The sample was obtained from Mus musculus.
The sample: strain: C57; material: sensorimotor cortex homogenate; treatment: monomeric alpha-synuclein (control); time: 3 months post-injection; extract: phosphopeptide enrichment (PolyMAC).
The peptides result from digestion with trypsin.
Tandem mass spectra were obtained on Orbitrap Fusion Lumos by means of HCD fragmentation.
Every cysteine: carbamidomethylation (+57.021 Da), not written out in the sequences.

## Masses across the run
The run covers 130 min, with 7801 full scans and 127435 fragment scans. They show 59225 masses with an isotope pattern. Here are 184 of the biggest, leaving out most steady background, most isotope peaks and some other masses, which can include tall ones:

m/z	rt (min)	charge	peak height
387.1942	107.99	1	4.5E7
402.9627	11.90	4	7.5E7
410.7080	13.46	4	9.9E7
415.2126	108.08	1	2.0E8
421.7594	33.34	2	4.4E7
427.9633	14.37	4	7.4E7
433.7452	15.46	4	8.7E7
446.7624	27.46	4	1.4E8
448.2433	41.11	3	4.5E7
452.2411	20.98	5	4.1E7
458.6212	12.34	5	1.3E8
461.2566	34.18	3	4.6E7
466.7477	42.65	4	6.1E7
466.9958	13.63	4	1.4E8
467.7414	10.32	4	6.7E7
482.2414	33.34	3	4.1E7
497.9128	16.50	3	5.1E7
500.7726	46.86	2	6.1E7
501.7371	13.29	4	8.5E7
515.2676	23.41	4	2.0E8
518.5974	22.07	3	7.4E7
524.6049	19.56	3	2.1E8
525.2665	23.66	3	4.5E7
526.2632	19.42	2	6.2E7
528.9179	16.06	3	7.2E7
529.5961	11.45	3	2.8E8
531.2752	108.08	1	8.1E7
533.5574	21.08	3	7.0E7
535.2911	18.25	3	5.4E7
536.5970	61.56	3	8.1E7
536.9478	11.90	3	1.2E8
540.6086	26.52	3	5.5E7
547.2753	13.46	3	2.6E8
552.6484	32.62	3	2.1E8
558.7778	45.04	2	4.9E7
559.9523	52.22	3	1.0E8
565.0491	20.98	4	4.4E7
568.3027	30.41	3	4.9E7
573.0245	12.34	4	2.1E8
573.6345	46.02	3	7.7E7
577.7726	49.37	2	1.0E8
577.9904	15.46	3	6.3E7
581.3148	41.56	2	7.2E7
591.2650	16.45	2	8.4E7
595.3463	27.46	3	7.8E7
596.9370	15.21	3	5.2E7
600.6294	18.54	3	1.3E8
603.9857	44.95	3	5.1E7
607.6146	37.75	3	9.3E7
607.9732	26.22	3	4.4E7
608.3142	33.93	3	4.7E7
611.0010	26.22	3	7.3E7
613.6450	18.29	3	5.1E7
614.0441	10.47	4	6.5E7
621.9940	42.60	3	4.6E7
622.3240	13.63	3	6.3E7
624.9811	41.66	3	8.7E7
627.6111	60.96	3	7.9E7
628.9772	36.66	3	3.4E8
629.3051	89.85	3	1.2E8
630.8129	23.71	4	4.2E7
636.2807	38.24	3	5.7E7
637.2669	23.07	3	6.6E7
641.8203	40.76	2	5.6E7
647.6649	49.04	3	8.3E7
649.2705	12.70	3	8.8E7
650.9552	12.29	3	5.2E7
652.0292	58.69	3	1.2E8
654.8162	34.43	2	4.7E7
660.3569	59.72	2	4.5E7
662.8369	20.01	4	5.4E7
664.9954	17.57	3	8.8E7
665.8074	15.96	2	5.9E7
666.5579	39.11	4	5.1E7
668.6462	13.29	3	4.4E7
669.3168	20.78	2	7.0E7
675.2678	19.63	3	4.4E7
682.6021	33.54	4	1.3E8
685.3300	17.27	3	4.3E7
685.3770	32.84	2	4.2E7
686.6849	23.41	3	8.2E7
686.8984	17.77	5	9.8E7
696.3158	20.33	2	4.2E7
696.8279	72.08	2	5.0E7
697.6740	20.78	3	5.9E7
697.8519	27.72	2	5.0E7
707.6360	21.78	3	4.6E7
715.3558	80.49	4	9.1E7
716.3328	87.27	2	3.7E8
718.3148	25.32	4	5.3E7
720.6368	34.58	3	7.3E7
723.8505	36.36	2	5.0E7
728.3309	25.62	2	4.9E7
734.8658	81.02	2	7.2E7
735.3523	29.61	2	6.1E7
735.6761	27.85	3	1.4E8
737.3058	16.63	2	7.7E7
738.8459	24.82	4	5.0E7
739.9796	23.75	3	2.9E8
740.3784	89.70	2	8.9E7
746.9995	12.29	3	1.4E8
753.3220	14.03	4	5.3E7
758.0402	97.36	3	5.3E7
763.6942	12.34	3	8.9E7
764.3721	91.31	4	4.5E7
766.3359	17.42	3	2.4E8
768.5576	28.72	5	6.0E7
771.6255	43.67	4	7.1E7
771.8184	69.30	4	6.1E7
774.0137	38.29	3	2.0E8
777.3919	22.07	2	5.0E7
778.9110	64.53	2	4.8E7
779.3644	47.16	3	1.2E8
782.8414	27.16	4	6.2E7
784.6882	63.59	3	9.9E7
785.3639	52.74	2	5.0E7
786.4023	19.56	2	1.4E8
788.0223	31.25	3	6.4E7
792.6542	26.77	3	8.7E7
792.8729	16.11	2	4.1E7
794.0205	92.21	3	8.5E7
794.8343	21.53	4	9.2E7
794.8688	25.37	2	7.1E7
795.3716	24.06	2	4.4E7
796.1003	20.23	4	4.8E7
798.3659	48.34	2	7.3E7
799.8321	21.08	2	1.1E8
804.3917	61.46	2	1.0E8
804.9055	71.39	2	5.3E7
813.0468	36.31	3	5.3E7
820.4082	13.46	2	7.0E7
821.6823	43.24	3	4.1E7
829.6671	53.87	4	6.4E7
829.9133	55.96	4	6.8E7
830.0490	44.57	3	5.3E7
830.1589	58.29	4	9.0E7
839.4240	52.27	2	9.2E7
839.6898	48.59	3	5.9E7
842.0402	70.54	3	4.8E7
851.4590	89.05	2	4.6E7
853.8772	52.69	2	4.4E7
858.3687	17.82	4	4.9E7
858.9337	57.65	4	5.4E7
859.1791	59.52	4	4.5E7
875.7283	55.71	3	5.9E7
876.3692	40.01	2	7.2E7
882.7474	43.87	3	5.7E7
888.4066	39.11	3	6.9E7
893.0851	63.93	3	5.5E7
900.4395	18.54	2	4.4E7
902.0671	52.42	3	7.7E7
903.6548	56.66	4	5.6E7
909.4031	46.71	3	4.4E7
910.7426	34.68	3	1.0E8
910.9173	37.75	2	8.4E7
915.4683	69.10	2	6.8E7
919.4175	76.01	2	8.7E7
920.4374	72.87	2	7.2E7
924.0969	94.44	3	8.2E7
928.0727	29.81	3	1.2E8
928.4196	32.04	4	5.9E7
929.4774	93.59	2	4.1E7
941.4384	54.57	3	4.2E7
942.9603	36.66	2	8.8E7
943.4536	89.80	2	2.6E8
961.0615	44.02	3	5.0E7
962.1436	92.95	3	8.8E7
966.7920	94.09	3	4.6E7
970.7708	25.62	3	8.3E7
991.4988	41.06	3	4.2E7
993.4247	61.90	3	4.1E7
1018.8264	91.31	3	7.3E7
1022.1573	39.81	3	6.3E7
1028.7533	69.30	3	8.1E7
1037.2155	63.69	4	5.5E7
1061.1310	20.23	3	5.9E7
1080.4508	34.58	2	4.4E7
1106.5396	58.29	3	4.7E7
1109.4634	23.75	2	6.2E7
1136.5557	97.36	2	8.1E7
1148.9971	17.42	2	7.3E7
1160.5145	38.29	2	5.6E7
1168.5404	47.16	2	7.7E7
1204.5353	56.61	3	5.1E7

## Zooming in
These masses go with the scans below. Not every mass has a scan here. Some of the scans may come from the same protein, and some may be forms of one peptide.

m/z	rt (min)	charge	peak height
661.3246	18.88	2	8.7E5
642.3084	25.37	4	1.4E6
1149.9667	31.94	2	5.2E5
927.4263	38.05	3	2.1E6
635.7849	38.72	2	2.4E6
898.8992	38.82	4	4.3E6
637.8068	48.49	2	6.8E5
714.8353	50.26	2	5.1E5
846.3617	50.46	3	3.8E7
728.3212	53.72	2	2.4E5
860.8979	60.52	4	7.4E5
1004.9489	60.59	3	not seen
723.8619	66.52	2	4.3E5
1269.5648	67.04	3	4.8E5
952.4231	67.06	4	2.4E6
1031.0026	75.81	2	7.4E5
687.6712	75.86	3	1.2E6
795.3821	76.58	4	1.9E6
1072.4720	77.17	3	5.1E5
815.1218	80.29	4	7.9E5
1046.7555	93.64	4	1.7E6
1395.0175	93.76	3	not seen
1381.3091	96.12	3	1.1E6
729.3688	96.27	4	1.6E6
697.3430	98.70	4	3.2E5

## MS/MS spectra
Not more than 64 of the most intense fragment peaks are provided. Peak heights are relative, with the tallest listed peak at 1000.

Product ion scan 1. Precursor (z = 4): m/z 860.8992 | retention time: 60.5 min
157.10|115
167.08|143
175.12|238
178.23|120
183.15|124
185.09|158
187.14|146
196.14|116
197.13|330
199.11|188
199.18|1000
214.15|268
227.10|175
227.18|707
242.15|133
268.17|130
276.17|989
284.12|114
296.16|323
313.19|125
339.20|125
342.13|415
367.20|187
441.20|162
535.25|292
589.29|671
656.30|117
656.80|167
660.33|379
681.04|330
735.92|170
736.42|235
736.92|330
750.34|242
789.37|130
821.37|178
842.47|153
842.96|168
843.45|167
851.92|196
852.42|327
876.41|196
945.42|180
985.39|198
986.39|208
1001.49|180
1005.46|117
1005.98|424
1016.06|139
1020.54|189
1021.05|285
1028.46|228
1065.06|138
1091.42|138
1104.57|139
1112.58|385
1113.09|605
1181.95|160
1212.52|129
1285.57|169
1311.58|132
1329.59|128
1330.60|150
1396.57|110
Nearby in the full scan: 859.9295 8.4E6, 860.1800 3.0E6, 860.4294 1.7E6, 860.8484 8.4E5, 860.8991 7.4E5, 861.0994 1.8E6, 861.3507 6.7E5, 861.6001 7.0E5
Best match: QLAALTLEDEEEVKKEADPGETS[Phospho]SEAPSETR selected as M+1 (75%) / QLAALTLEDEEEVKKEADPGET[Phospho]SSEAPSETR selected as M+1 (5%) / QLAALT[Phospho]LEDEEEVKKEADPGETSSEAPSETR selected as M+1 (5%)
What each peak is for the leading candidate: y1 = 175.12, a2 = 214.15, b2 = 242.15, y2 = 276.17, int. ADP = 284.12, b3-NH3 = 296.16, b3 = 313.19, b4-NH3 = 367.20, y5 = 589.29, y6 = 660.33, y7 = 789.37, y8 = 876.41, y9-H3PO4 = 945.42, y13-H3PO4 = 1329.59, y13-H3PO4+i = 1330.60

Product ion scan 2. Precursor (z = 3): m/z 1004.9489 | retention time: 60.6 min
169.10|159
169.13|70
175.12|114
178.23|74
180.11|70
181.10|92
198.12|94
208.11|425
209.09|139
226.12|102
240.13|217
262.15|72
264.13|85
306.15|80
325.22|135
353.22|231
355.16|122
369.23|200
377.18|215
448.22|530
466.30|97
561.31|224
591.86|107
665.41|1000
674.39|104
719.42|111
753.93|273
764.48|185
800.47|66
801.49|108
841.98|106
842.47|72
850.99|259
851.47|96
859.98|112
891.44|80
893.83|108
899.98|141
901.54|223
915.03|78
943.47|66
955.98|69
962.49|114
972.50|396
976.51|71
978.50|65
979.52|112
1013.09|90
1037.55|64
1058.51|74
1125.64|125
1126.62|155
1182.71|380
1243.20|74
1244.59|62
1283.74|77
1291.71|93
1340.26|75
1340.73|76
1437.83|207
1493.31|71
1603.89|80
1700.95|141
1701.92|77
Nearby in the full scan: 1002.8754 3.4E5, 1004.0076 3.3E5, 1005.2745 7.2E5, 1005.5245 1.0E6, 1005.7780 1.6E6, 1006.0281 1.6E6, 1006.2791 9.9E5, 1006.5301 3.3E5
Best match: no confident match

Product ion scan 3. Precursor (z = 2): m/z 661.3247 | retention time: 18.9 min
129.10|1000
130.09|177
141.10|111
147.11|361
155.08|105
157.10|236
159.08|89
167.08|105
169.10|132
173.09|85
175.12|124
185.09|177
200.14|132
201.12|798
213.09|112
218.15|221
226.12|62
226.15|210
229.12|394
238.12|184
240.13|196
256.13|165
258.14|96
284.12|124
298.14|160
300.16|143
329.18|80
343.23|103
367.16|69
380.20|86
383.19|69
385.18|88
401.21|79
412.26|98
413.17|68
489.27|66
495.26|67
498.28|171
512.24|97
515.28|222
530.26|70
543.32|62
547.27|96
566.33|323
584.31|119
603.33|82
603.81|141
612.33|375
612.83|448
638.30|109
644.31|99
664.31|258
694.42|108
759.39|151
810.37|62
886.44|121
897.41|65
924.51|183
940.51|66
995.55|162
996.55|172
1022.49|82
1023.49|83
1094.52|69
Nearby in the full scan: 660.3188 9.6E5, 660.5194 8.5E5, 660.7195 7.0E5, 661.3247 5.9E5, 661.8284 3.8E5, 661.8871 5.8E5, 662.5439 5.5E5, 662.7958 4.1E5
Best match: DIATEKPGS[Phospho]PVK (99%)
What each peak is: y1-H2O = 129.10, y1-NH3 = 130.09, y1 = 147.11, int. PG = 155.08, int. AT = 173.09, a2 = 201.12, int. KP = 226.15, b2 = 229.12, int. EK-H2O = 240.13, int. EK = 258.14, b3 = 300.16, y3 = 343.23, b4-H2O = 383.19, b4 = 401.21, y4-H3PO4 = 412.26, y10-H3PO4(2+) = 498.28, y10(2+) = 547.27, y6-H3PO4 = 566.33, y11(2+) = 603.81, parent-H3PO4(2+) = 612.33, parent-H3PO4(2+)+i = 612.83, y6 = 664.31, y7-H3PO4 = 694.42, y9-H3PO4 = 924.51, y10-H3PO4 = 995.55, y10-H3PO4+i = 996.55, y9 = 1022.49, y9+i = 1023.49

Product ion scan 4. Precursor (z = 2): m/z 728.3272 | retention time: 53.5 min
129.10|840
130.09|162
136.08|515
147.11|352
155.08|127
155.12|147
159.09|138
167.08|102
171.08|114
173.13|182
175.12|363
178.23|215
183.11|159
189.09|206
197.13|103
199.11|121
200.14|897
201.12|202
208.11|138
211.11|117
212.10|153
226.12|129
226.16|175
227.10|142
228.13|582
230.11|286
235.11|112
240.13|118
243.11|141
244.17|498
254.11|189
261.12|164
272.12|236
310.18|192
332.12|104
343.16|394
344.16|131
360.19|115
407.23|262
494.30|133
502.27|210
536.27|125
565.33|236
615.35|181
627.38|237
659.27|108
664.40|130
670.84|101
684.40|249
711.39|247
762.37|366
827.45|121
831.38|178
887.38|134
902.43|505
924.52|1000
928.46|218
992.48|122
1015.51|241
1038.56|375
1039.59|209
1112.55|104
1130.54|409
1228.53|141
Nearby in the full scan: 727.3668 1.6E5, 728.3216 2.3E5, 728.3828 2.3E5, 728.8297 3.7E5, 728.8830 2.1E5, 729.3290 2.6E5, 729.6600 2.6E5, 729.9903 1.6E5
Best match: NLDLAS[Phospho]PEEYPK (99%)
What each peak is: y1-H2O = 129.10, y1-NH3 = 130.09, imm. Y = 136.08, y1 = 147.11, a2 = 200.14, b2-NH3 = 211.11, y2-H2O = 226.16, b2 = 228.13, y2 = 244.17, b3 = 343.16, y3 = 407.23, y4 = 536.27, y6 = 762.37, y7-H3PO4 = 831.38, y8-H3PO4 = 902.43, y9-H3PO4 = 1015.51, y10-H3PO4 = 1130.54, y10 = 1228.53

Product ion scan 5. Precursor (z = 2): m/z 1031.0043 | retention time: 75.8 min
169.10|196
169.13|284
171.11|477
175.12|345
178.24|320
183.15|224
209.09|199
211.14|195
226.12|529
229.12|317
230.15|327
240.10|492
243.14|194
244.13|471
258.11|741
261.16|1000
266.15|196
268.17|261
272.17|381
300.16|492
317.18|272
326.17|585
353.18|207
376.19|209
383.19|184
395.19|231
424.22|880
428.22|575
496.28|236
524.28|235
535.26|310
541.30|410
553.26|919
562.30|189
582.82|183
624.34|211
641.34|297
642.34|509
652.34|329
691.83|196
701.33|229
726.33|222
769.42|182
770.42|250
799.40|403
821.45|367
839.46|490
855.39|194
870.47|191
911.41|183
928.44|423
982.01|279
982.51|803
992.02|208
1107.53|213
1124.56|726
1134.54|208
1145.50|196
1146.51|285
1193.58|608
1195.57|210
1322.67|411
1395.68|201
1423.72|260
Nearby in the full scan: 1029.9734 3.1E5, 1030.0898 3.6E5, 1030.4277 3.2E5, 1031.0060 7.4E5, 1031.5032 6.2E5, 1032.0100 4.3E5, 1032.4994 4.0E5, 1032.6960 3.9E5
Best match: GLEQLTKS[Phospho]PVEFVEYNK (99%)
What each peak is: b2 = 171.11, int. VE = 229.12, int. TK = 230.15, int. EQ-H2O = 240.10, y2-H2O = 243.14, y2-NH3 = 244.13, int. EQ = 258.11, y2 = 261.16, b3 = 300.16, int. PVE = 326.17, int. VEF = 376.19, y3 = 424.22, b4 = 428.22, b5-NH3 = 524.28, y4-H2O = 535.26, b5 = 541.30, y4 = 553.26, b11-H3PO4(2+) = 582.82, b6-H2O = 624.34, b6 = 642.34, y5 = 652.34, y11-H2O(2+) = 701.33, y6 = 799.40, b8-H3PO4 = 839.46, y7-NH3 = 911.41, y7 = 928.44, parent-H3PO4(2+) = 982.01, y9-NH3 = 1107.53, y9 = 1124.56, y10-H3PO4 = 1193.58

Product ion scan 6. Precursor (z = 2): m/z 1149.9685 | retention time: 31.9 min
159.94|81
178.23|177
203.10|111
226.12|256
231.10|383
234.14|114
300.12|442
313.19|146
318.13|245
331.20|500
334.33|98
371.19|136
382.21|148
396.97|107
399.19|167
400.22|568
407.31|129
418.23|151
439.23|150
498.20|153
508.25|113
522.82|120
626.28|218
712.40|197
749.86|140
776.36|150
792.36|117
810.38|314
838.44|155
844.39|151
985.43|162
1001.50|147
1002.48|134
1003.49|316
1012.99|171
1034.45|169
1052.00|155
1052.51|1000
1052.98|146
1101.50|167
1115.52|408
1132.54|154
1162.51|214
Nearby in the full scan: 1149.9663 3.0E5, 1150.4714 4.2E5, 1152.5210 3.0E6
Best match: TESVTSGPLS[Phospho]PEGS[Phospho]PSKS[Phospho]PSK (65%) / TESVTS[Phospho]GPLSPEGS[Phospho]PSKS[Phospho]PSK (10%) / TESVT[Phospho]SGPLSPEGS[Phospho]PSKS[Phospho]PSK (10%)
What each peak is for the leading candidate: a2 = 203.10, b2 = 231.10, y2 = 234.14, b3-H2O = 300.12, y3-H2O = 313.19, b3 = 318.13, y3 = 331.20, b4-H2O = 399.19, y4-H3PO4 = 400.22, y4 = 498.20, y7-H3PO4 = 712.40, y7-H2O = 792.36, y7 = 810.38, y11-H3PO4 = 1162.51

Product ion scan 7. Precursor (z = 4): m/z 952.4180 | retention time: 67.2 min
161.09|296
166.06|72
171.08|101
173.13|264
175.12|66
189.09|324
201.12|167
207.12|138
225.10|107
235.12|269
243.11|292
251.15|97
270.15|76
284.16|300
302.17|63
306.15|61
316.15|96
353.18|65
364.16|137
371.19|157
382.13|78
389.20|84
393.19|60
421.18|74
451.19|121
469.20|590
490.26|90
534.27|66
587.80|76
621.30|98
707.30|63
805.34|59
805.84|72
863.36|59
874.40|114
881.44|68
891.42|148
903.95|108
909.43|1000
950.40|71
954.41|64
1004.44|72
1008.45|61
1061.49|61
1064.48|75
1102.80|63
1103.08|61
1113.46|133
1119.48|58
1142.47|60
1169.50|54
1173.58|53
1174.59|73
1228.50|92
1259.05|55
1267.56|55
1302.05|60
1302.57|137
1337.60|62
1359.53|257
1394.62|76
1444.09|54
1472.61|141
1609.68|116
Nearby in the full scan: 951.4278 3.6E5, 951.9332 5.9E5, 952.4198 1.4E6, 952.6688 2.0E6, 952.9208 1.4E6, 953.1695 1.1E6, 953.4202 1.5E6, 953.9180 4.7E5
Best match: TSLSLDAPHPSS[Phospho]PNSDNVGQLHIMDYNETHPEHS (75%) / TSLSLDAPHPS[Phospho]SPNSDNVGQLHIMDYNETHPEHS (10%)
What each peak is for the leading candidate: a2 = 161.09, b2-H2O = 171.08, int. SL-CO = 173.13, b2 = 189.09, int. SL = 201.12, int. PH-CO = 207.12, y2-H2O = 225.10, int. PH = 235.12, y2 = 243.11, int. LH = 251.15, b3-H2O = 284.16, b3 = 302.17, int. APH = 306.15, int. SLD = 316.15, int. HPE = 364.16, b4-H2O = 371.19, b4 = 389.20, int. DAPH = 421.18, y4-H2O = 451.19, y4 = 469.20, y6 = 707.30, y13(2+) = 805.34, y13(2+)+i = 805.84, y8 = 950.40, y16(2+) = 954.41, y9 = 1113.46, y10 = 1228.50, y22-NH3(2+) = 1259.05, y22(2+) = 1267.56, y23-H3PO4(2+) = 1302.05, y11 = 1359.53, y12 = 1472.61, y13 = 1609.68

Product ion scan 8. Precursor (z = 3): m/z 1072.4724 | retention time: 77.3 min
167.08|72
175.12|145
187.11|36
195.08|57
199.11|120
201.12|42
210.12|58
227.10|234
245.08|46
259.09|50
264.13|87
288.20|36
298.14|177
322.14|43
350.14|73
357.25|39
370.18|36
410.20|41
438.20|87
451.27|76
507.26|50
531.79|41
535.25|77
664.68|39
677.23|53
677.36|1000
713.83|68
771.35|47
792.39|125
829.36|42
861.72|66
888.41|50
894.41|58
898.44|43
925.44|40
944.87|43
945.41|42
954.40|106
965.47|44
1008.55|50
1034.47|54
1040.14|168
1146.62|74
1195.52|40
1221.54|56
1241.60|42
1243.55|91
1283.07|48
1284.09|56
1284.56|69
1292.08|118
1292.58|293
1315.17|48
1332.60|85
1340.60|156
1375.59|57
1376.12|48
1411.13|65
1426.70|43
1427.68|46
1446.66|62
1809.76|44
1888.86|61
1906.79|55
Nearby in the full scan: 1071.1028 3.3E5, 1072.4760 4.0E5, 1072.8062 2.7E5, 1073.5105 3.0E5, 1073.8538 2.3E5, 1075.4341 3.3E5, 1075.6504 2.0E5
Best match: PEAAS[Phospho]PPPSQGQHYFDRFSEDDPEYLR (90%)
What each peak is: y1 = 175.12, a2 = 199.11, b2 = 227.10, int. ED = 245.08, y2 = 288.20, b3 = 298.14, int. PPSQ = 410.20, b5-H3PO4 = 438.20, y3 = 451.27, int. PPPSQ = 507.26, b6-H3PO4 = 535.25, y5 = 677.36, y11(2+) = 713.83, y12(2+) = 771.35, y6 = 792.39, y20(2+) = 1243.55, y21-H2O(2+) = 1283.07, y21(2+) = 1292.08, y21(2+)+i = 1292.58, y22(2+) = 1340.60

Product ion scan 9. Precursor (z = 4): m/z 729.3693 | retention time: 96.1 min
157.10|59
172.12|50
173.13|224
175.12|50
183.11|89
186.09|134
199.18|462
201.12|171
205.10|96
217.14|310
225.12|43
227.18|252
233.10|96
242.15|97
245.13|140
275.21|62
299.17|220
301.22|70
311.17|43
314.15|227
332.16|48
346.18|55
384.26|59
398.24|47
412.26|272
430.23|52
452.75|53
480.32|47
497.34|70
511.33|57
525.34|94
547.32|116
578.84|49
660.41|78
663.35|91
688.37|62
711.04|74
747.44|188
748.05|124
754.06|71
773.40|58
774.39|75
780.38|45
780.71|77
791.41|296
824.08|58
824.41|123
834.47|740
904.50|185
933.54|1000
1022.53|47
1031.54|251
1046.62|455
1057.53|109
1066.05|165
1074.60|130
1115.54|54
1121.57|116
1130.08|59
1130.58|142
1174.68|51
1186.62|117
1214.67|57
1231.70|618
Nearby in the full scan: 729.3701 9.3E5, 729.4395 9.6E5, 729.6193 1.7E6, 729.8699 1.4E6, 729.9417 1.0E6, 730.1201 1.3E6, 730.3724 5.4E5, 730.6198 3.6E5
Best match: VTMILQS[Phospho]PSFREELEGLIQEQMKK (85%) / VTMILQSPS[Phospho]FREELEGLIQEQMKK (5%)
What each peak is for the leading candidate: a2 = 173.13, b2-H2O = 183.11, b2 = 201.12, y2 = 275.21, b3-H2O = 314.15, b3 = 332.16, int. TMI = 346.18, y7(2+) = 452.75, y5 = 663.35, y6-H2O = 773.40, y6-NH3 = 774.39, y6 = 791.41, y20(3+) = 824.08, y20(3+)+i = 824.41, y7 = 904.50, y17-H2O(2+) = 1022.53, y17(2+) = 1031.54, y18-H3PO4(2+) = 1066.05, y9 = 1074.60, y19-H3PO4(2+) = 1130.08, y19-H3PO4(2+)+i = 1130.58, y10-NH3 = 1186.62
Another precursor seems to contribute: LIGQIVSSITASLR, charge 2, m/z 729.44; its peaks: y1 = 175.12, b2 = 227.18, b4 = 412.26, b5 = 525.34, y5 = 547.32, y6 = 660.41, y7 = 747.44, y8 = 834.47, y9 = 933.54, y10 = 1046.62, y11 = 1174.68, y12 = 1231.70

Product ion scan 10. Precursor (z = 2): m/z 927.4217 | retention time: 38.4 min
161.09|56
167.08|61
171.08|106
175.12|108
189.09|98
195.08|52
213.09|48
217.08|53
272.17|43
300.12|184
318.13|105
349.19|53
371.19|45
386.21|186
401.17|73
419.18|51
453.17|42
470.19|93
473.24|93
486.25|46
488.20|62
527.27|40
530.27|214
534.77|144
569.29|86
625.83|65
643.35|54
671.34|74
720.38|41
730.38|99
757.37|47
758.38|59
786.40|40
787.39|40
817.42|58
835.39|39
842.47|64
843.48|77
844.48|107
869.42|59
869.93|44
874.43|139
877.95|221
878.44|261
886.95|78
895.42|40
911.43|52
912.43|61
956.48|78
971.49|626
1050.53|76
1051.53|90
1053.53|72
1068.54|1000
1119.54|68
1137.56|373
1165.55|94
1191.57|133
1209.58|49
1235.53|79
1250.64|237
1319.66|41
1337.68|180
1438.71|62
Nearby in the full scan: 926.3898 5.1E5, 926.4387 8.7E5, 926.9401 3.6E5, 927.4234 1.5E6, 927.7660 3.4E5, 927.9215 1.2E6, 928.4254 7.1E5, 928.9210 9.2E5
Best match: TSETSIS[Phospho]PPGSSIGSPNR (99%)
What each peak is: a2 = 161.09, b2-H2O = 171.08, y1 = 175.12, b2 = 189.09, int. SE = 217.08, b3-H2O = 300.12, b3 = 318.13, y3 = 386.21, b4-H2O = 401.17, b4 = 419.18, y4 = 473.24, y10(2+) = 486.25, b5-H2O = 488.20, y5 = 530.27, y11(2+) = 534.77, y12-H3PO4(2+) = 569.29, y13-H3PO4(2+) = 625.83, y6 = 643.35, y7 = 730.38, y8 = 817.42, y9 = 874.43, y10 = 971.49, y11-H2O = 1050.53, y11-H2O+i = 1051.53, y11 = 1068.54, y12-H3PO4 = 1137.56, y12 = 1235.53, y13-H3PO4 = 1250.64, y14-H3PO4 = 1337.68

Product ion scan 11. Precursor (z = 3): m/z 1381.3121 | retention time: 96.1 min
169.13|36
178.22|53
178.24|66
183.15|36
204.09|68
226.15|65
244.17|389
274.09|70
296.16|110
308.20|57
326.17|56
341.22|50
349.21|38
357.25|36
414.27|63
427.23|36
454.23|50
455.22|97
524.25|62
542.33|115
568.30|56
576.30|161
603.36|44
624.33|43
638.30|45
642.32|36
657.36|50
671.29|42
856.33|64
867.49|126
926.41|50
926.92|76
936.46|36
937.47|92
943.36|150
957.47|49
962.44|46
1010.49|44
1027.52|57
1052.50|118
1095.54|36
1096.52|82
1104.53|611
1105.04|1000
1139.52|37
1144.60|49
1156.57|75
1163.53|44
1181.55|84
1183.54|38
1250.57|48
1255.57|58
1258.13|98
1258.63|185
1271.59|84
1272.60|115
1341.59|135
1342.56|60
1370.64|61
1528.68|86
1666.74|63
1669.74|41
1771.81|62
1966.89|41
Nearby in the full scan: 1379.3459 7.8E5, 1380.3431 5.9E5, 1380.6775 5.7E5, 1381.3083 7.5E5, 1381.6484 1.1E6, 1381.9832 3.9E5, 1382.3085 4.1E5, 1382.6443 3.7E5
Best match: ASNS[Phospho]LISGLSQDEEDPPLPPTPMNSLVDECPLDQGLPK selected as M+1 (45%) / ASNSLIS[Phospho]GLSQDEEDPPLPPTPMNSLVDECPLDQGLPK selected as M+1 (15%) / ASNSLISGLS[Phospho]QDEEDPPLPPTPMNSLVDECPLDQGLPK selected as M+1 (15%) / ASNS[Phospho]LISGLSQDEEDPPLPPTPMN[Deamidated]SLVDECPLDQGLPK (10%)
What each peak is for the leading candidate: y2-H2O = 226.15, y2 = 244.17, int. PPT = 296.16, int. PPL = 308.20, int. PLD = 326.17, y3 = 357.25, y4 = 414.27, b5-H3PO4 = 455.22, y5 = 542.33, b6-H3PO4 = 568.30, int. PLDQGL = 624.33, int. PMNSLV = 642.32, y6 = 657.36, y8 = 867.49, y9-NH3 = 1010.49, y9 = 1027.52, y20-H2O(2+) = 1095.54, y20(2+) = 1104.53, y20(2+)+i = 1105.04, y10 = 1156.57, y23(2+) = 1258.13, y23(2+)+i = 1258.63, y11 = 1271.59, y11+i = 1272.60, b15-H3PO4 = 1528.68

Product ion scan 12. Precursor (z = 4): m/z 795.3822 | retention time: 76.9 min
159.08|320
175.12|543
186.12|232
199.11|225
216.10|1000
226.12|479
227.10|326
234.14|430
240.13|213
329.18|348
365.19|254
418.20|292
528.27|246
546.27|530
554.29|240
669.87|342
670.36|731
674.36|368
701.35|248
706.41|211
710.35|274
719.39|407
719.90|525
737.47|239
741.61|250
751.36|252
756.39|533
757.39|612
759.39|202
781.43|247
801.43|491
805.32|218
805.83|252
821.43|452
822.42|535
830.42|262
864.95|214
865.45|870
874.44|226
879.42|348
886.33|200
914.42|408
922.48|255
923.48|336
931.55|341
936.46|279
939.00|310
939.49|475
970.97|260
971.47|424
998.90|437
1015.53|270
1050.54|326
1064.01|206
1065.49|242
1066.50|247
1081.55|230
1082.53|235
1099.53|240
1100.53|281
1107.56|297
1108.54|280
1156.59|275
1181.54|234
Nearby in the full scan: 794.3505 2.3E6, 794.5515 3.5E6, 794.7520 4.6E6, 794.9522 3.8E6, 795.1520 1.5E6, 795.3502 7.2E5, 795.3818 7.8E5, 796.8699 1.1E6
Best match: SAGPQSQLLASVIAEKSRS[Phospho]PSTES[Phospho]QLMSK selected as M+1 (15%) / SAGPQSQLLASVIAEKS[Phospho]RS[Phospho]PSTESQLMSK selected as M+1 (5%) / SAGPQSQLLASVIAEKSRS[Phospho]PST[Phospho]ESQLMSK selected as M+1 (5%) / SAGPQSQLLASVIAEKSRS[Phospho]PS[Phospho]TESQLMSK selected as M+1 (5%)
What each peak is for the leading candidate: b2 = 159.08, b3 = 216.10, int. AGP = 226.12, y2 = 234.14, int. SQL = 329.18, y3 = 365.19, int. PQSQL = 554.29, b22(3+) = 759.39, y16-H3PO4(2+) = 914.42, y17-H3PO4(2+) = 970.97, y17-H3PO4(2+)+i = 971.47, y19-H3PO4(2+) = 1064.01, y20-H3PO4(2+) = 1099.53

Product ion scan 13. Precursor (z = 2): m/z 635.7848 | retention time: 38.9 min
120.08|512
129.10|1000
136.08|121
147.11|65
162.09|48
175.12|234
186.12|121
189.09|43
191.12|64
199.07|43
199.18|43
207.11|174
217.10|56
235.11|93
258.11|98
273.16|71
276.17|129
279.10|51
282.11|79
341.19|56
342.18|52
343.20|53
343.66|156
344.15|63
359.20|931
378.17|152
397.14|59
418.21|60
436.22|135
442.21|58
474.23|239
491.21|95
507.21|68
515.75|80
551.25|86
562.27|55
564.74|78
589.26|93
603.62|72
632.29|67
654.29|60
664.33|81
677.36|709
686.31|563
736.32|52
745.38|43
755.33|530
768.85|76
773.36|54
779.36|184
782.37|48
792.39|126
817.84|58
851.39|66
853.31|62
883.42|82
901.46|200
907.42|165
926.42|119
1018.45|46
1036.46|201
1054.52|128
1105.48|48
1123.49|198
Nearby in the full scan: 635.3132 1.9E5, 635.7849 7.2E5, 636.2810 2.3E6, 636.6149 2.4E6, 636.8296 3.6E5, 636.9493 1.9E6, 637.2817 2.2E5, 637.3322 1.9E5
Against scan 8, the neutral mass is about 1944.84 Da lighter. The peaks in common include scan 8's y1, y5 and y6.
Best match: FSEDDPEYLR (99%)
What each peak is: imm. F = 120.08, imm. Y = 136.08, y1 = 175.12, a2 = 207.11, b2-H2O = 217.10, b2 = 235.11, y5 = 677.36, y6 = 792.39, y7 = 907.42, y8-H2O = 1018.45, y8 = 1036.46, y9-H2O = 1105.48, y9 = 1123.49

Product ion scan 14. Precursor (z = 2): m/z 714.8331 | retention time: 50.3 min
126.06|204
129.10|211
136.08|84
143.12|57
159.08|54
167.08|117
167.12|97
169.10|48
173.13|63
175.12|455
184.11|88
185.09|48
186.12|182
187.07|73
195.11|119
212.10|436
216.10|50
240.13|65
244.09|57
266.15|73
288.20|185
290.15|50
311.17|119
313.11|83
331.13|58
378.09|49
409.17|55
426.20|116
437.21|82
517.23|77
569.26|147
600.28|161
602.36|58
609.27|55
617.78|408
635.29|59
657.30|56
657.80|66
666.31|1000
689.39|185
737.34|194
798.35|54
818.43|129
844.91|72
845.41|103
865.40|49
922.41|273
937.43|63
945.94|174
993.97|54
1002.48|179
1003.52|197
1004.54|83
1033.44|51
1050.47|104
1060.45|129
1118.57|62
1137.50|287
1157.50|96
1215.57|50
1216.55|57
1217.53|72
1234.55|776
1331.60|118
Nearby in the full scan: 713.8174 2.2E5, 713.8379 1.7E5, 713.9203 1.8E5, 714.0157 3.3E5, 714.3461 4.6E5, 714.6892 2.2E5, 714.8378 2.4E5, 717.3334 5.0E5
Best match: PPPSQGQHYFDR (99%)
What each peak is: imm. Y = 136.08, int. PS-H2O = 167.08, a2 = 167.12, y1 = 175.12, int. PS = 185.09, b2 = 195.11, int. SQ = 216.10, y2 = 290.15, y3 = 437.21, y8-NH3(2+) = 517.23, y9(2+) = 569.26, y4 = 600.28, y10-NH3(2+) = 609.27, y10(2+) = 617.78, int. PSQGQH = 635.29, y11-H2O(2+) = 657.30, y11-NH3(2+) = 657.80, y11(2+) = 666.31, y5 = 737.34, y6 = 865.40, y7 = 922.41, y8-NH3 = 1033.44, y8 = 1050.47, y9 = 1137.50, y10-H2O = 1216.55, y10-NH3 = 1217.53, y10 = 1234.55

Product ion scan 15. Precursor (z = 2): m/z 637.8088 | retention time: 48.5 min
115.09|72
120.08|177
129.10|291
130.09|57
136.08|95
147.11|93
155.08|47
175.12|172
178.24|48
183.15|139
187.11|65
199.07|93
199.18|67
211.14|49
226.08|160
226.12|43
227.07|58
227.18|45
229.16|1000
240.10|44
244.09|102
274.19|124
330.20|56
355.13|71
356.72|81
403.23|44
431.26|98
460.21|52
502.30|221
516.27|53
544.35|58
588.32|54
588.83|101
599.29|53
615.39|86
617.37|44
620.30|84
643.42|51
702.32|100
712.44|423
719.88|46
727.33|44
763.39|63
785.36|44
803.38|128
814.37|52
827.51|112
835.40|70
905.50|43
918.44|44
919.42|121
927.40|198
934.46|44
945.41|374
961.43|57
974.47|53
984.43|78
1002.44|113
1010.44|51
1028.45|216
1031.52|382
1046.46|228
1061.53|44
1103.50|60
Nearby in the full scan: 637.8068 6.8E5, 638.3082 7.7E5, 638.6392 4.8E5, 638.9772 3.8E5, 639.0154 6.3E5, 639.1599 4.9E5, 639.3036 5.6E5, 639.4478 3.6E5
Best match: ENPGREFDTPL (90%)
What each peak is: imm. F = 120.08, int. PG = 155.08, y2-H2O = 211.14, b2-H2O = 226.08, b2-NH3 = 227.07, y2 = 229.16, b2 = 244.09, y3 = 330.20, y9(2+) = 516.27, int. PGREFD = 702.32, b8-H2O = 927.40, y8 = 934.46, b8 = 945.41, b9-H2O = 1028.45, y9 = 1031.52, b9 = 1046.46

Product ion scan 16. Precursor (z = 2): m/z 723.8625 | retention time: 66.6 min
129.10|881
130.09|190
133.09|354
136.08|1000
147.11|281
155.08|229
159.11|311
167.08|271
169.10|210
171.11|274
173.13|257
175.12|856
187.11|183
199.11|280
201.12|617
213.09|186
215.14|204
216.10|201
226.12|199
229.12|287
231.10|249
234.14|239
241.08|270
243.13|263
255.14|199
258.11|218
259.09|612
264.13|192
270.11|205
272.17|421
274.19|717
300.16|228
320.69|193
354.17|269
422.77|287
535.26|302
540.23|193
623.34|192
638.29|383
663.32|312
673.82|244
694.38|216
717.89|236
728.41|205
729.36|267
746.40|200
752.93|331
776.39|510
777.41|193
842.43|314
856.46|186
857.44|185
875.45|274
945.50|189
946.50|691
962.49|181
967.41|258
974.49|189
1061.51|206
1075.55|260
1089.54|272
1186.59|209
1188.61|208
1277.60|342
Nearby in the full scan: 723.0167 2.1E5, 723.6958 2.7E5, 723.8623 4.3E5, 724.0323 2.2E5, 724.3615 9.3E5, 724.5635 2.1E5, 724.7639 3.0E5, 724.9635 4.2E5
Best match: EELEGLIQEQMK (99%)
What each peak is: y1-H2O = 129.10, y1-NH3 = 130.09, y1 = 147.11, a2 = 231.10, b2-H2O = 241.08, b2 = 259.09, int. LEG = 300.16, b3-H2O = 354.17, y4 = 535.26, b5-H2O = 540.23, y5 = 663.32, y6 = 776.39, y8 = 946.50, y9 = 1075.55, y10 = 1188.61

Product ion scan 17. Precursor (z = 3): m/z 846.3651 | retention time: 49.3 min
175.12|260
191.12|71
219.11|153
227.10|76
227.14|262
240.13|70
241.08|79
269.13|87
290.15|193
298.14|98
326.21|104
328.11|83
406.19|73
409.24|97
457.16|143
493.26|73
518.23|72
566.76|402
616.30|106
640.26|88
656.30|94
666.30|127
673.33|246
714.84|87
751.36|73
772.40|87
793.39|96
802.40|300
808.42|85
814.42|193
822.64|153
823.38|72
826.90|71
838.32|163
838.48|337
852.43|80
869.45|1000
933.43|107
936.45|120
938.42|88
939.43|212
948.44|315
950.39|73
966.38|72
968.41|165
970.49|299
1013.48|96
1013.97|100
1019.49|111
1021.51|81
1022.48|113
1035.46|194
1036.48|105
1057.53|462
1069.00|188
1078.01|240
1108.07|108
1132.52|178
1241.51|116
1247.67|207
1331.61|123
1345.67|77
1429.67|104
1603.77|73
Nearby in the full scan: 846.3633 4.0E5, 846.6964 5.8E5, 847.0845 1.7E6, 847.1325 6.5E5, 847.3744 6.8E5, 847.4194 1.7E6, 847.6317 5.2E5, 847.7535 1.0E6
Best match: [Acetyl]-SEDTVPEAAS[Phospho]PPPSQGQHYFDR (80%)
What each peak is: y1 = 175.12, y3(2+) = 219.11, b2-H2O = 241.08, y2 = 290.15, b4-H2O = 457.16, y12(2+) = 714.84, y17-H3PO4(2+) = 933.43, y11 = 1331.61

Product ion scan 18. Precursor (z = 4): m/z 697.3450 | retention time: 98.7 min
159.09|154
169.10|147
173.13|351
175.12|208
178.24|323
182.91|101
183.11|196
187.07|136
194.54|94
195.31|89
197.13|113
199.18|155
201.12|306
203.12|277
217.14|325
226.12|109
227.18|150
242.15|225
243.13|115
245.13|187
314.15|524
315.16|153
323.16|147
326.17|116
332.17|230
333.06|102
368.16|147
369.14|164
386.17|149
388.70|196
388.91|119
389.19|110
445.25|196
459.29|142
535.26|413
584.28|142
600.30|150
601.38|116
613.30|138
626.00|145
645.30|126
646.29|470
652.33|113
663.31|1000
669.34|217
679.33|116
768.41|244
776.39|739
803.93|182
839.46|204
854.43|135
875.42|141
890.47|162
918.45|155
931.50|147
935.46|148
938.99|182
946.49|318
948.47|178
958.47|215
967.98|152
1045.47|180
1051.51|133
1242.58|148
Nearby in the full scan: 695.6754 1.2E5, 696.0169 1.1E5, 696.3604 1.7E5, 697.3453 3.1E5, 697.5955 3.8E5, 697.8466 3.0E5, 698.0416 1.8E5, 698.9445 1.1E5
Relative to scan 9, this peptide measures about 128.10 Da lighter. The peaks in common include that scan's b2 and b3. Shifted by that mass, divided by the ion's charge: scan 9's y5 to 535.26 (y4 here), y6 to 663.31 (y5 here), y7 to 776.39 (y6 here), y7(2+) to 388.70 (y6(2+) here), y9 to 946.49 (y8 here).
Best match: VTMILQS[Phospho]PSFREELEGLIQEQMK (70%) / VTMILQSPS[Phospho]FREELEGLIQEQMK (20%)
What each peak is for the leading candidate: a2 = 173.13, b2-H2O = 183.11, int. EG = 187.07, int. IL-CO = 199.18, b2 = 201.12, int. MI-CO = 217.14, int. IL = 227.18, int. LQ = 242.15, int. EL = 243.13, int. MI = 245.13, b3-H2O = 314.15, y5-H2O(2+) = 323.16, b3 = 332.17, int. QEQ-H2O = 368.16, int. QEQ = 386.17, y6(2+) = 388.70, y3-NH3 = 389.19, b4 = 445.25, y4 = 535.26, y5-H2O = 645.30, y5-NH3 = 646.29, y5 = 663.31, y6 = 776.39, y8 = 946.49, y16-H2O(2+) = 958.47

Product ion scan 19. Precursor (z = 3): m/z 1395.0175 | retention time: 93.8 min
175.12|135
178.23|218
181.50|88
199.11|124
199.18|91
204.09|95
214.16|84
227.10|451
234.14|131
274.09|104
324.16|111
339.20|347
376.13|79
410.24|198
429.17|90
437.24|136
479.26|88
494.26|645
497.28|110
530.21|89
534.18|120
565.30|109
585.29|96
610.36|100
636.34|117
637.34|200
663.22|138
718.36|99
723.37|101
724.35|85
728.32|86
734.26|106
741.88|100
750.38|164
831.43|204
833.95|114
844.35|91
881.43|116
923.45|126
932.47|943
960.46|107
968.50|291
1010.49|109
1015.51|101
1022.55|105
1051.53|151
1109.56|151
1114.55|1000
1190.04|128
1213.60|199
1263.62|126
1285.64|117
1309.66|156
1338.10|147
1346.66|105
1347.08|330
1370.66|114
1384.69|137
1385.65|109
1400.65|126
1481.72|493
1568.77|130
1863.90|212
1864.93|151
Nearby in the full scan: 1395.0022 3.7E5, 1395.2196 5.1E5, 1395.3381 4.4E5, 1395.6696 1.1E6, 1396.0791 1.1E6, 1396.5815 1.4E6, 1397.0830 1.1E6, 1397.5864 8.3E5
Best match: LLPEPLQASLWS[Phospho]PSAVCGMTTPPTSPGNVPADLSHPYSK (55%) / LLPEPLQAS[Phospho]LWSPSAVCGMTTPPTSPGNVPADLSHPYSK (15%) / LLPEPLQASLWSPS[Phospho]AVCGMTTPPTSPGNVPADLSHPYSK (10%) / LLPEPLQASLWSPSAVCGMTT[Phospho]PPTSPGNVPADLSHPYSK (10%)
What each peak is for the leading candidate: y3(2+) = 199.11, a2 = 199.18, int. PE = 227.10, y2 = 234.14, int. PEP = 324.16, int. PLQ = 339.20, int. PLQA = 410.24, int. LPEP = 437.24, y4 = 494.26, int. PEPLQ = 565.30, y6 = 718.36, y7 = 831.43, y18-H2O(2+) = 923.45, y18(2+) = 932.47, y10 = 1114.55, y11 = 1213.60, y12-H2O = 1309.66, y13 = 1384.69, y14 = 1481.72, y15 = 1568.77, y18 = 1863.90

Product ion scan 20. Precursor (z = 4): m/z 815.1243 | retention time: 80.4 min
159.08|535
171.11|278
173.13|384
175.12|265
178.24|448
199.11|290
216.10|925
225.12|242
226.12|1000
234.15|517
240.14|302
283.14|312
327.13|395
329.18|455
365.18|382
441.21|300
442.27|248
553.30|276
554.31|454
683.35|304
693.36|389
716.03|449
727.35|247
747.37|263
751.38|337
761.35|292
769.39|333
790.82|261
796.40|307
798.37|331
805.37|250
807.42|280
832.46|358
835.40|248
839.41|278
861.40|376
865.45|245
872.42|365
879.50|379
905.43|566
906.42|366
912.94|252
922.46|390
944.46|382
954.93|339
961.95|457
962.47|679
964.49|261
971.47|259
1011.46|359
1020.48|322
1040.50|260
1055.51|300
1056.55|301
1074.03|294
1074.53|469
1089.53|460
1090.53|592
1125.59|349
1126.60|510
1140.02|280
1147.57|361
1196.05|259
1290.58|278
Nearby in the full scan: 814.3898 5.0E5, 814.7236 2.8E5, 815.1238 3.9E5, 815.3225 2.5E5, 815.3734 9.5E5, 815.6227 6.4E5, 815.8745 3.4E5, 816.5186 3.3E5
Best match: SAGPQSQLLAS[Phospho]VIAEKSRS[Phospho]PST[Phospho]ESQLMSK (30%) / SAGPQSQLLAS[Phospho]VIAEKSRS[Phospho]PS[Phospho]TESQLMSK (15%) / SAGPQSQLLASVIAEKS[Phospho]RS[Phospho]PST[Phospho]ESQLMSK (10%) / SAGPQSQLLAS[Phospho]VIAEKS[Phospho]RSPST[Phospho]ESQLMSK (5%)
What each peak is for the leading candidate: b2 = 159.08, b3 = 216.10, int. AGP = 226.12, y2 = 234.15, int. GPQ = 283.14, int. SQL = 329.18, y3 = 365.18, b5 = 441.21, y6 = 693.36, b8-H2O = 751.38, y26(4+) = 761.35, b8 = 769.39, y13-NH3(2+) = 790.82, y7-NH3 = 805.37, b9-NH3 = 865.45, y8-H3PO4 = 905.43, y10-H3PO4 = 1089.53, y10-H3PO4+i = 1090.53, y21-H3PO4(2+) = 1196.05

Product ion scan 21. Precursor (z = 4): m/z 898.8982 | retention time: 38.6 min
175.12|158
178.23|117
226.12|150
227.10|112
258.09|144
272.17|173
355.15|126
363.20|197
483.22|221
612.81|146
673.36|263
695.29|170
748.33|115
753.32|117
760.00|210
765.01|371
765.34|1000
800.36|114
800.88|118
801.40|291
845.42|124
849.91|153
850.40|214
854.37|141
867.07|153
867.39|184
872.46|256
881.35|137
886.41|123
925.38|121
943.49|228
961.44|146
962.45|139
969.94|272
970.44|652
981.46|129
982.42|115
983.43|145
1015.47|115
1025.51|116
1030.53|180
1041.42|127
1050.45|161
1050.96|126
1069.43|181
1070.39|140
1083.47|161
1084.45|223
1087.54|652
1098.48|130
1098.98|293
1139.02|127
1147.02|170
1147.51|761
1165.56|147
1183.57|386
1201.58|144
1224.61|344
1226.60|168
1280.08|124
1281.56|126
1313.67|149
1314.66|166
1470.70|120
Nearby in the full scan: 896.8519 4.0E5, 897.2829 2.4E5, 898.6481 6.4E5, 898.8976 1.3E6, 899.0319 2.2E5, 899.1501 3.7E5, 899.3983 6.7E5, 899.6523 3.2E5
Best match: GTPSGT[Phospho]PATSPPPAPPCPQ[Deamidated]DDCVHGSAAQASATAPR (30%) / GTPSGTPATS[Phospho]PPPAPPCPQDDCVHGSAAQASATAPR selected as M+1 (20%) / GTPSGT[Phospho]PATSPPPAPPCPQDDCVHGSAAQASATAPR selected as M+1 (15%) / GT[Phospho]PSGTPATSPPPAPPCPQDDCVHGSAAQASATAPR selected as M+1 (15%)
What each peak is for the leading candidate: y1 = 175.12, int. PQ[Deamidated] = 227.10, int. PC = 258.09, y2 = 272.17, int. PPPA = 363.20, b6-H3PO4 = 483.22, y13(2+) = 612.81, y7 = 673.36, y22(3+) = 765.34, y9 = 872.46, y10 = 943.49, y19-H2O(2+) = 961.44, y19(2+) = 970.44, y11 = 1030.53, y20-H2O(2+) = 1041.42, y20(2+) = 1050.45, y12 = 1087.54, y21(2+) = 1098.98, y22(2+) = 1147.51, b14-H3PO4 = 1201.58, y13 = 1224.61, y25(2+) = 1280.08, b14-H2O = 1281.56

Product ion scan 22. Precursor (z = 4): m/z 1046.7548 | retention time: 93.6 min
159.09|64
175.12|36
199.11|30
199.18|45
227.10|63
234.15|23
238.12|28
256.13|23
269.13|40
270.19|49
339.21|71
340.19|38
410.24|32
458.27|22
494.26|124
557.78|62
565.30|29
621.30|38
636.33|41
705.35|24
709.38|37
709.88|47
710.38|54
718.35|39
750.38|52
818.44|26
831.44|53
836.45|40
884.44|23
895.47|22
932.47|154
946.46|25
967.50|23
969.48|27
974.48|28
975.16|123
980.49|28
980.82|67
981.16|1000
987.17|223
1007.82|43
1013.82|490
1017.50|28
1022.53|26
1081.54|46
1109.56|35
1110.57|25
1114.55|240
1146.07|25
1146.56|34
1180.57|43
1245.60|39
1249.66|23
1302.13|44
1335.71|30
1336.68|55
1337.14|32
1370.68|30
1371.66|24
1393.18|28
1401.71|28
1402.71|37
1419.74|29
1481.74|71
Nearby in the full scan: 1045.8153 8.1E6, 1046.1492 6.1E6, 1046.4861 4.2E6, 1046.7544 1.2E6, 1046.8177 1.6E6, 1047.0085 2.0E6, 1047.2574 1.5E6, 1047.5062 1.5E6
Best match: LLPEPLQASLWS[Phospho]PSAVCGMTTPPTSPGNVPADLSHPYSK selected as M+1 (40%) / LLPEPLQASLWSPSAVCGMTT[Phospho]PPTSPGNVPADLSHPYSK selected as M+1 (20%) / LLPEPLQASLWSPS[Phospho]AVCGMTTPPTSPGNVPADLSHPYSK selected as M+1 (15%) / LLPEPLQAS[Phospho]LWSPSAVCGMTTPPTSPGNVPADLSHPYSK selected as M+1 (10%)
What each peak is for the leading candidate: imm. W = 159.09, y3(2+) = 199.11, a2 = 199.18, y2 = 234.15, int. PSA-H2O = 238.12, int. PSA = 256.13, int. PGN = 269.13, int. PLQA = 410.24, y4 = 494.26, y10(2+) = 557.78, int. PEPLQ = 565.30, int. PADLSH = 621.30, int. PEPLQA = 636.33, y6 = 718.35, y7 = 831.44, y18(2+) = 932.47, y8 = 946.46, y19-NH3(2+) = 974.48, y9 = 1017.50, y10 = 1114.55, y14 = 1481.74

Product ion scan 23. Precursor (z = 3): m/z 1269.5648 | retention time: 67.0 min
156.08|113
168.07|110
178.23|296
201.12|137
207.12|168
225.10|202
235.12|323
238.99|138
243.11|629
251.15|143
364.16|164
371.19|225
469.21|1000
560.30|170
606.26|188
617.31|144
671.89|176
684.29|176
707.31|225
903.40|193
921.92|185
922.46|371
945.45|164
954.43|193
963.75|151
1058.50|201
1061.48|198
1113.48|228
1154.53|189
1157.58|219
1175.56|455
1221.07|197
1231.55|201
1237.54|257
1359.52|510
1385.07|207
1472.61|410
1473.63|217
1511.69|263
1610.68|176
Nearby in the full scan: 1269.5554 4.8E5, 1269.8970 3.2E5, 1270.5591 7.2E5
Best match: TSLSLDAPHPSS[Phospho]PNSDNVGQLHIMDYNETHPEHS (70%) / TSLSLDAPHPS[Phospho]SPNSDNVGQLHIMDYNETHPEHS (20%)
What each peak is for the leading candidate: int. SL = 201.12, int. PH-CO = 207.12, y2-H2O = 225.10, int. PH = 235.12, y2 = 243.11, int. LH = 251.15, int. HPE = 364.16, b4-H2O = 371.19, y4 = 469.21, y5 = 606.26, b6 = 617.31, y6 = 707.31, b9 = 922.46, y16(2+) = 954.43, y9 = 1113.48, b12-H3PO4 = 1175.56, y11 = 1359.52, y12 = 1472.61

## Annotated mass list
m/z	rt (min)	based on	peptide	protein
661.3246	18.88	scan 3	DIATEKPGS[Phospho]PVK	Add2
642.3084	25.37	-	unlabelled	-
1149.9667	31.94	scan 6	TESVTSGPLS[Phospho]PEGS[Phospho]PSKS[Phospho]PSK (site uncertain)	Add2
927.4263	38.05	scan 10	TSETSIS[Phospho]PPGSSIGSPNR	Ablim3
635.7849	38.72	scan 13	FSEDDPEYLR	Add2
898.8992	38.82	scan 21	GTPSGT[Phospho]PATSPPPAPPCPQ[Deamidated]DDCVHGSAAQASATAPR (only a guess)	Tsc1, if the peptide is right
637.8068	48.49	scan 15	ENPGREFDTPL	Plcb1
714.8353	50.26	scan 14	PPPSQGQHYFDR	Add2
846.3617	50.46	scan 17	[Acetyl]-SEDTVPEAAS[Phospho]PPPSQGQHYFDR (uncertain)	Add2, if the peptide is right
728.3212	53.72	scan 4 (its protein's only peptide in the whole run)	NLDLAS[Phospho]PEEYPK	Pals1 (rests on one peptide)
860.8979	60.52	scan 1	QLAALTLEDEEEVKKEADPGETS[Phospho]SEAPSETR selected as M+1 (site uncertain)	Plcb1
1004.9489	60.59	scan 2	unlabelled	-
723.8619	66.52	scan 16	EELEGLIQEQMK	Add2
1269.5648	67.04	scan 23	TSLSLDAPHPSS[Phospho]PNSDNVGQLHIMDYNETHPEHS (site uncertain)	Tsc1
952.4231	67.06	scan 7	TSLSLDAPHPSS[Phospho]PNSDNVGQLHIMDYNETHPEHS (site uncertain)	Tsc1
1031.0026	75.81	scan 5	GLEQLTKS[Phospho]PVEFVEYNK	Plcb1
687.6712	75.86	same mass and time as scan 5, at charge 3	GLEQLTKS[Phospho]PVEFVEYNK	Plcb1
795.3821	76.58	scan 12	SAGPQSQLLASVIAEKSRS[Phospho]PSTES[Phospho]QLMSK selected as M+1 (only a guess)	Add2, if the peptide is right
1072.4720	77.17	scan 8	PEAAS[Phospho]PPPSQGQHYFDRFSEDDPEYLR	Add2
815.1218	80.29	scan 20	SAGPQSQLLAS[Phospho]VIAEKSRS[Phospho]PST[Phospho]ESQLMSK (only a guess)	Add2, if the peptide is right
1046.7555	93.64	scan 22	LLPEPLQASLWS[Phospho]PSAVCGMTTPPTSPGNVPADLSHPYSK selected as M+1 (only a guess)	Tsc1, if the peptide is right
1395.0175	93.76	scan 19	LLPEPLQASLWS[Phospho]PSAVCGMTTPPTSPGNVPADLSHPYSK (site uncertain)	Tsc1
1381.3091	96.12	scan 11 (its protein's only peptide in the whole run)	ASNS[Phospho]LISGLSQDEEDPPLPPTPMNSLVDECPLDQGLPK selected as M+1 (modification uncertain)	Prune1 (rests on one peptide)
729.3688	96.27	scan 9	VTMILQS[Phospho]PSFREELEGLIQEQMKK (site uncertain)	Add2
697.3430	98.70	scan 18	VTMILQS[Phospho]PSFREELEGLIQEQMK (site uncertain)	Add2

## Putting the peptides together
- Scans 1, 5 and 15: 3 peptides of 1-phosphatidylinositol 4,5-bisphosphate phosphodiesterase beta-1 (Plcb1, Q9Z1B3). These scans cover residues 575-591, 826-856 and 1206-1216 of its 1216 residues.
- Scans 3, 6, 8, 9, 13, 14, 16 and 18: 8 peptides of Beta-adducin (Add2, Q9QYB8). These scans cover residues 7-33, 54-77, 586-597 and 683-703 of its 725 residues. Scans 12, 17 and 20 may belong here too.
- Scans 7, 19 and 23: 2 peptides of Hamartin (Tsc1, Q9EP53). These scans cover residues 337-375 and 1128-1161 of its 1161 residues. Scans 21 and 22 may belong here too.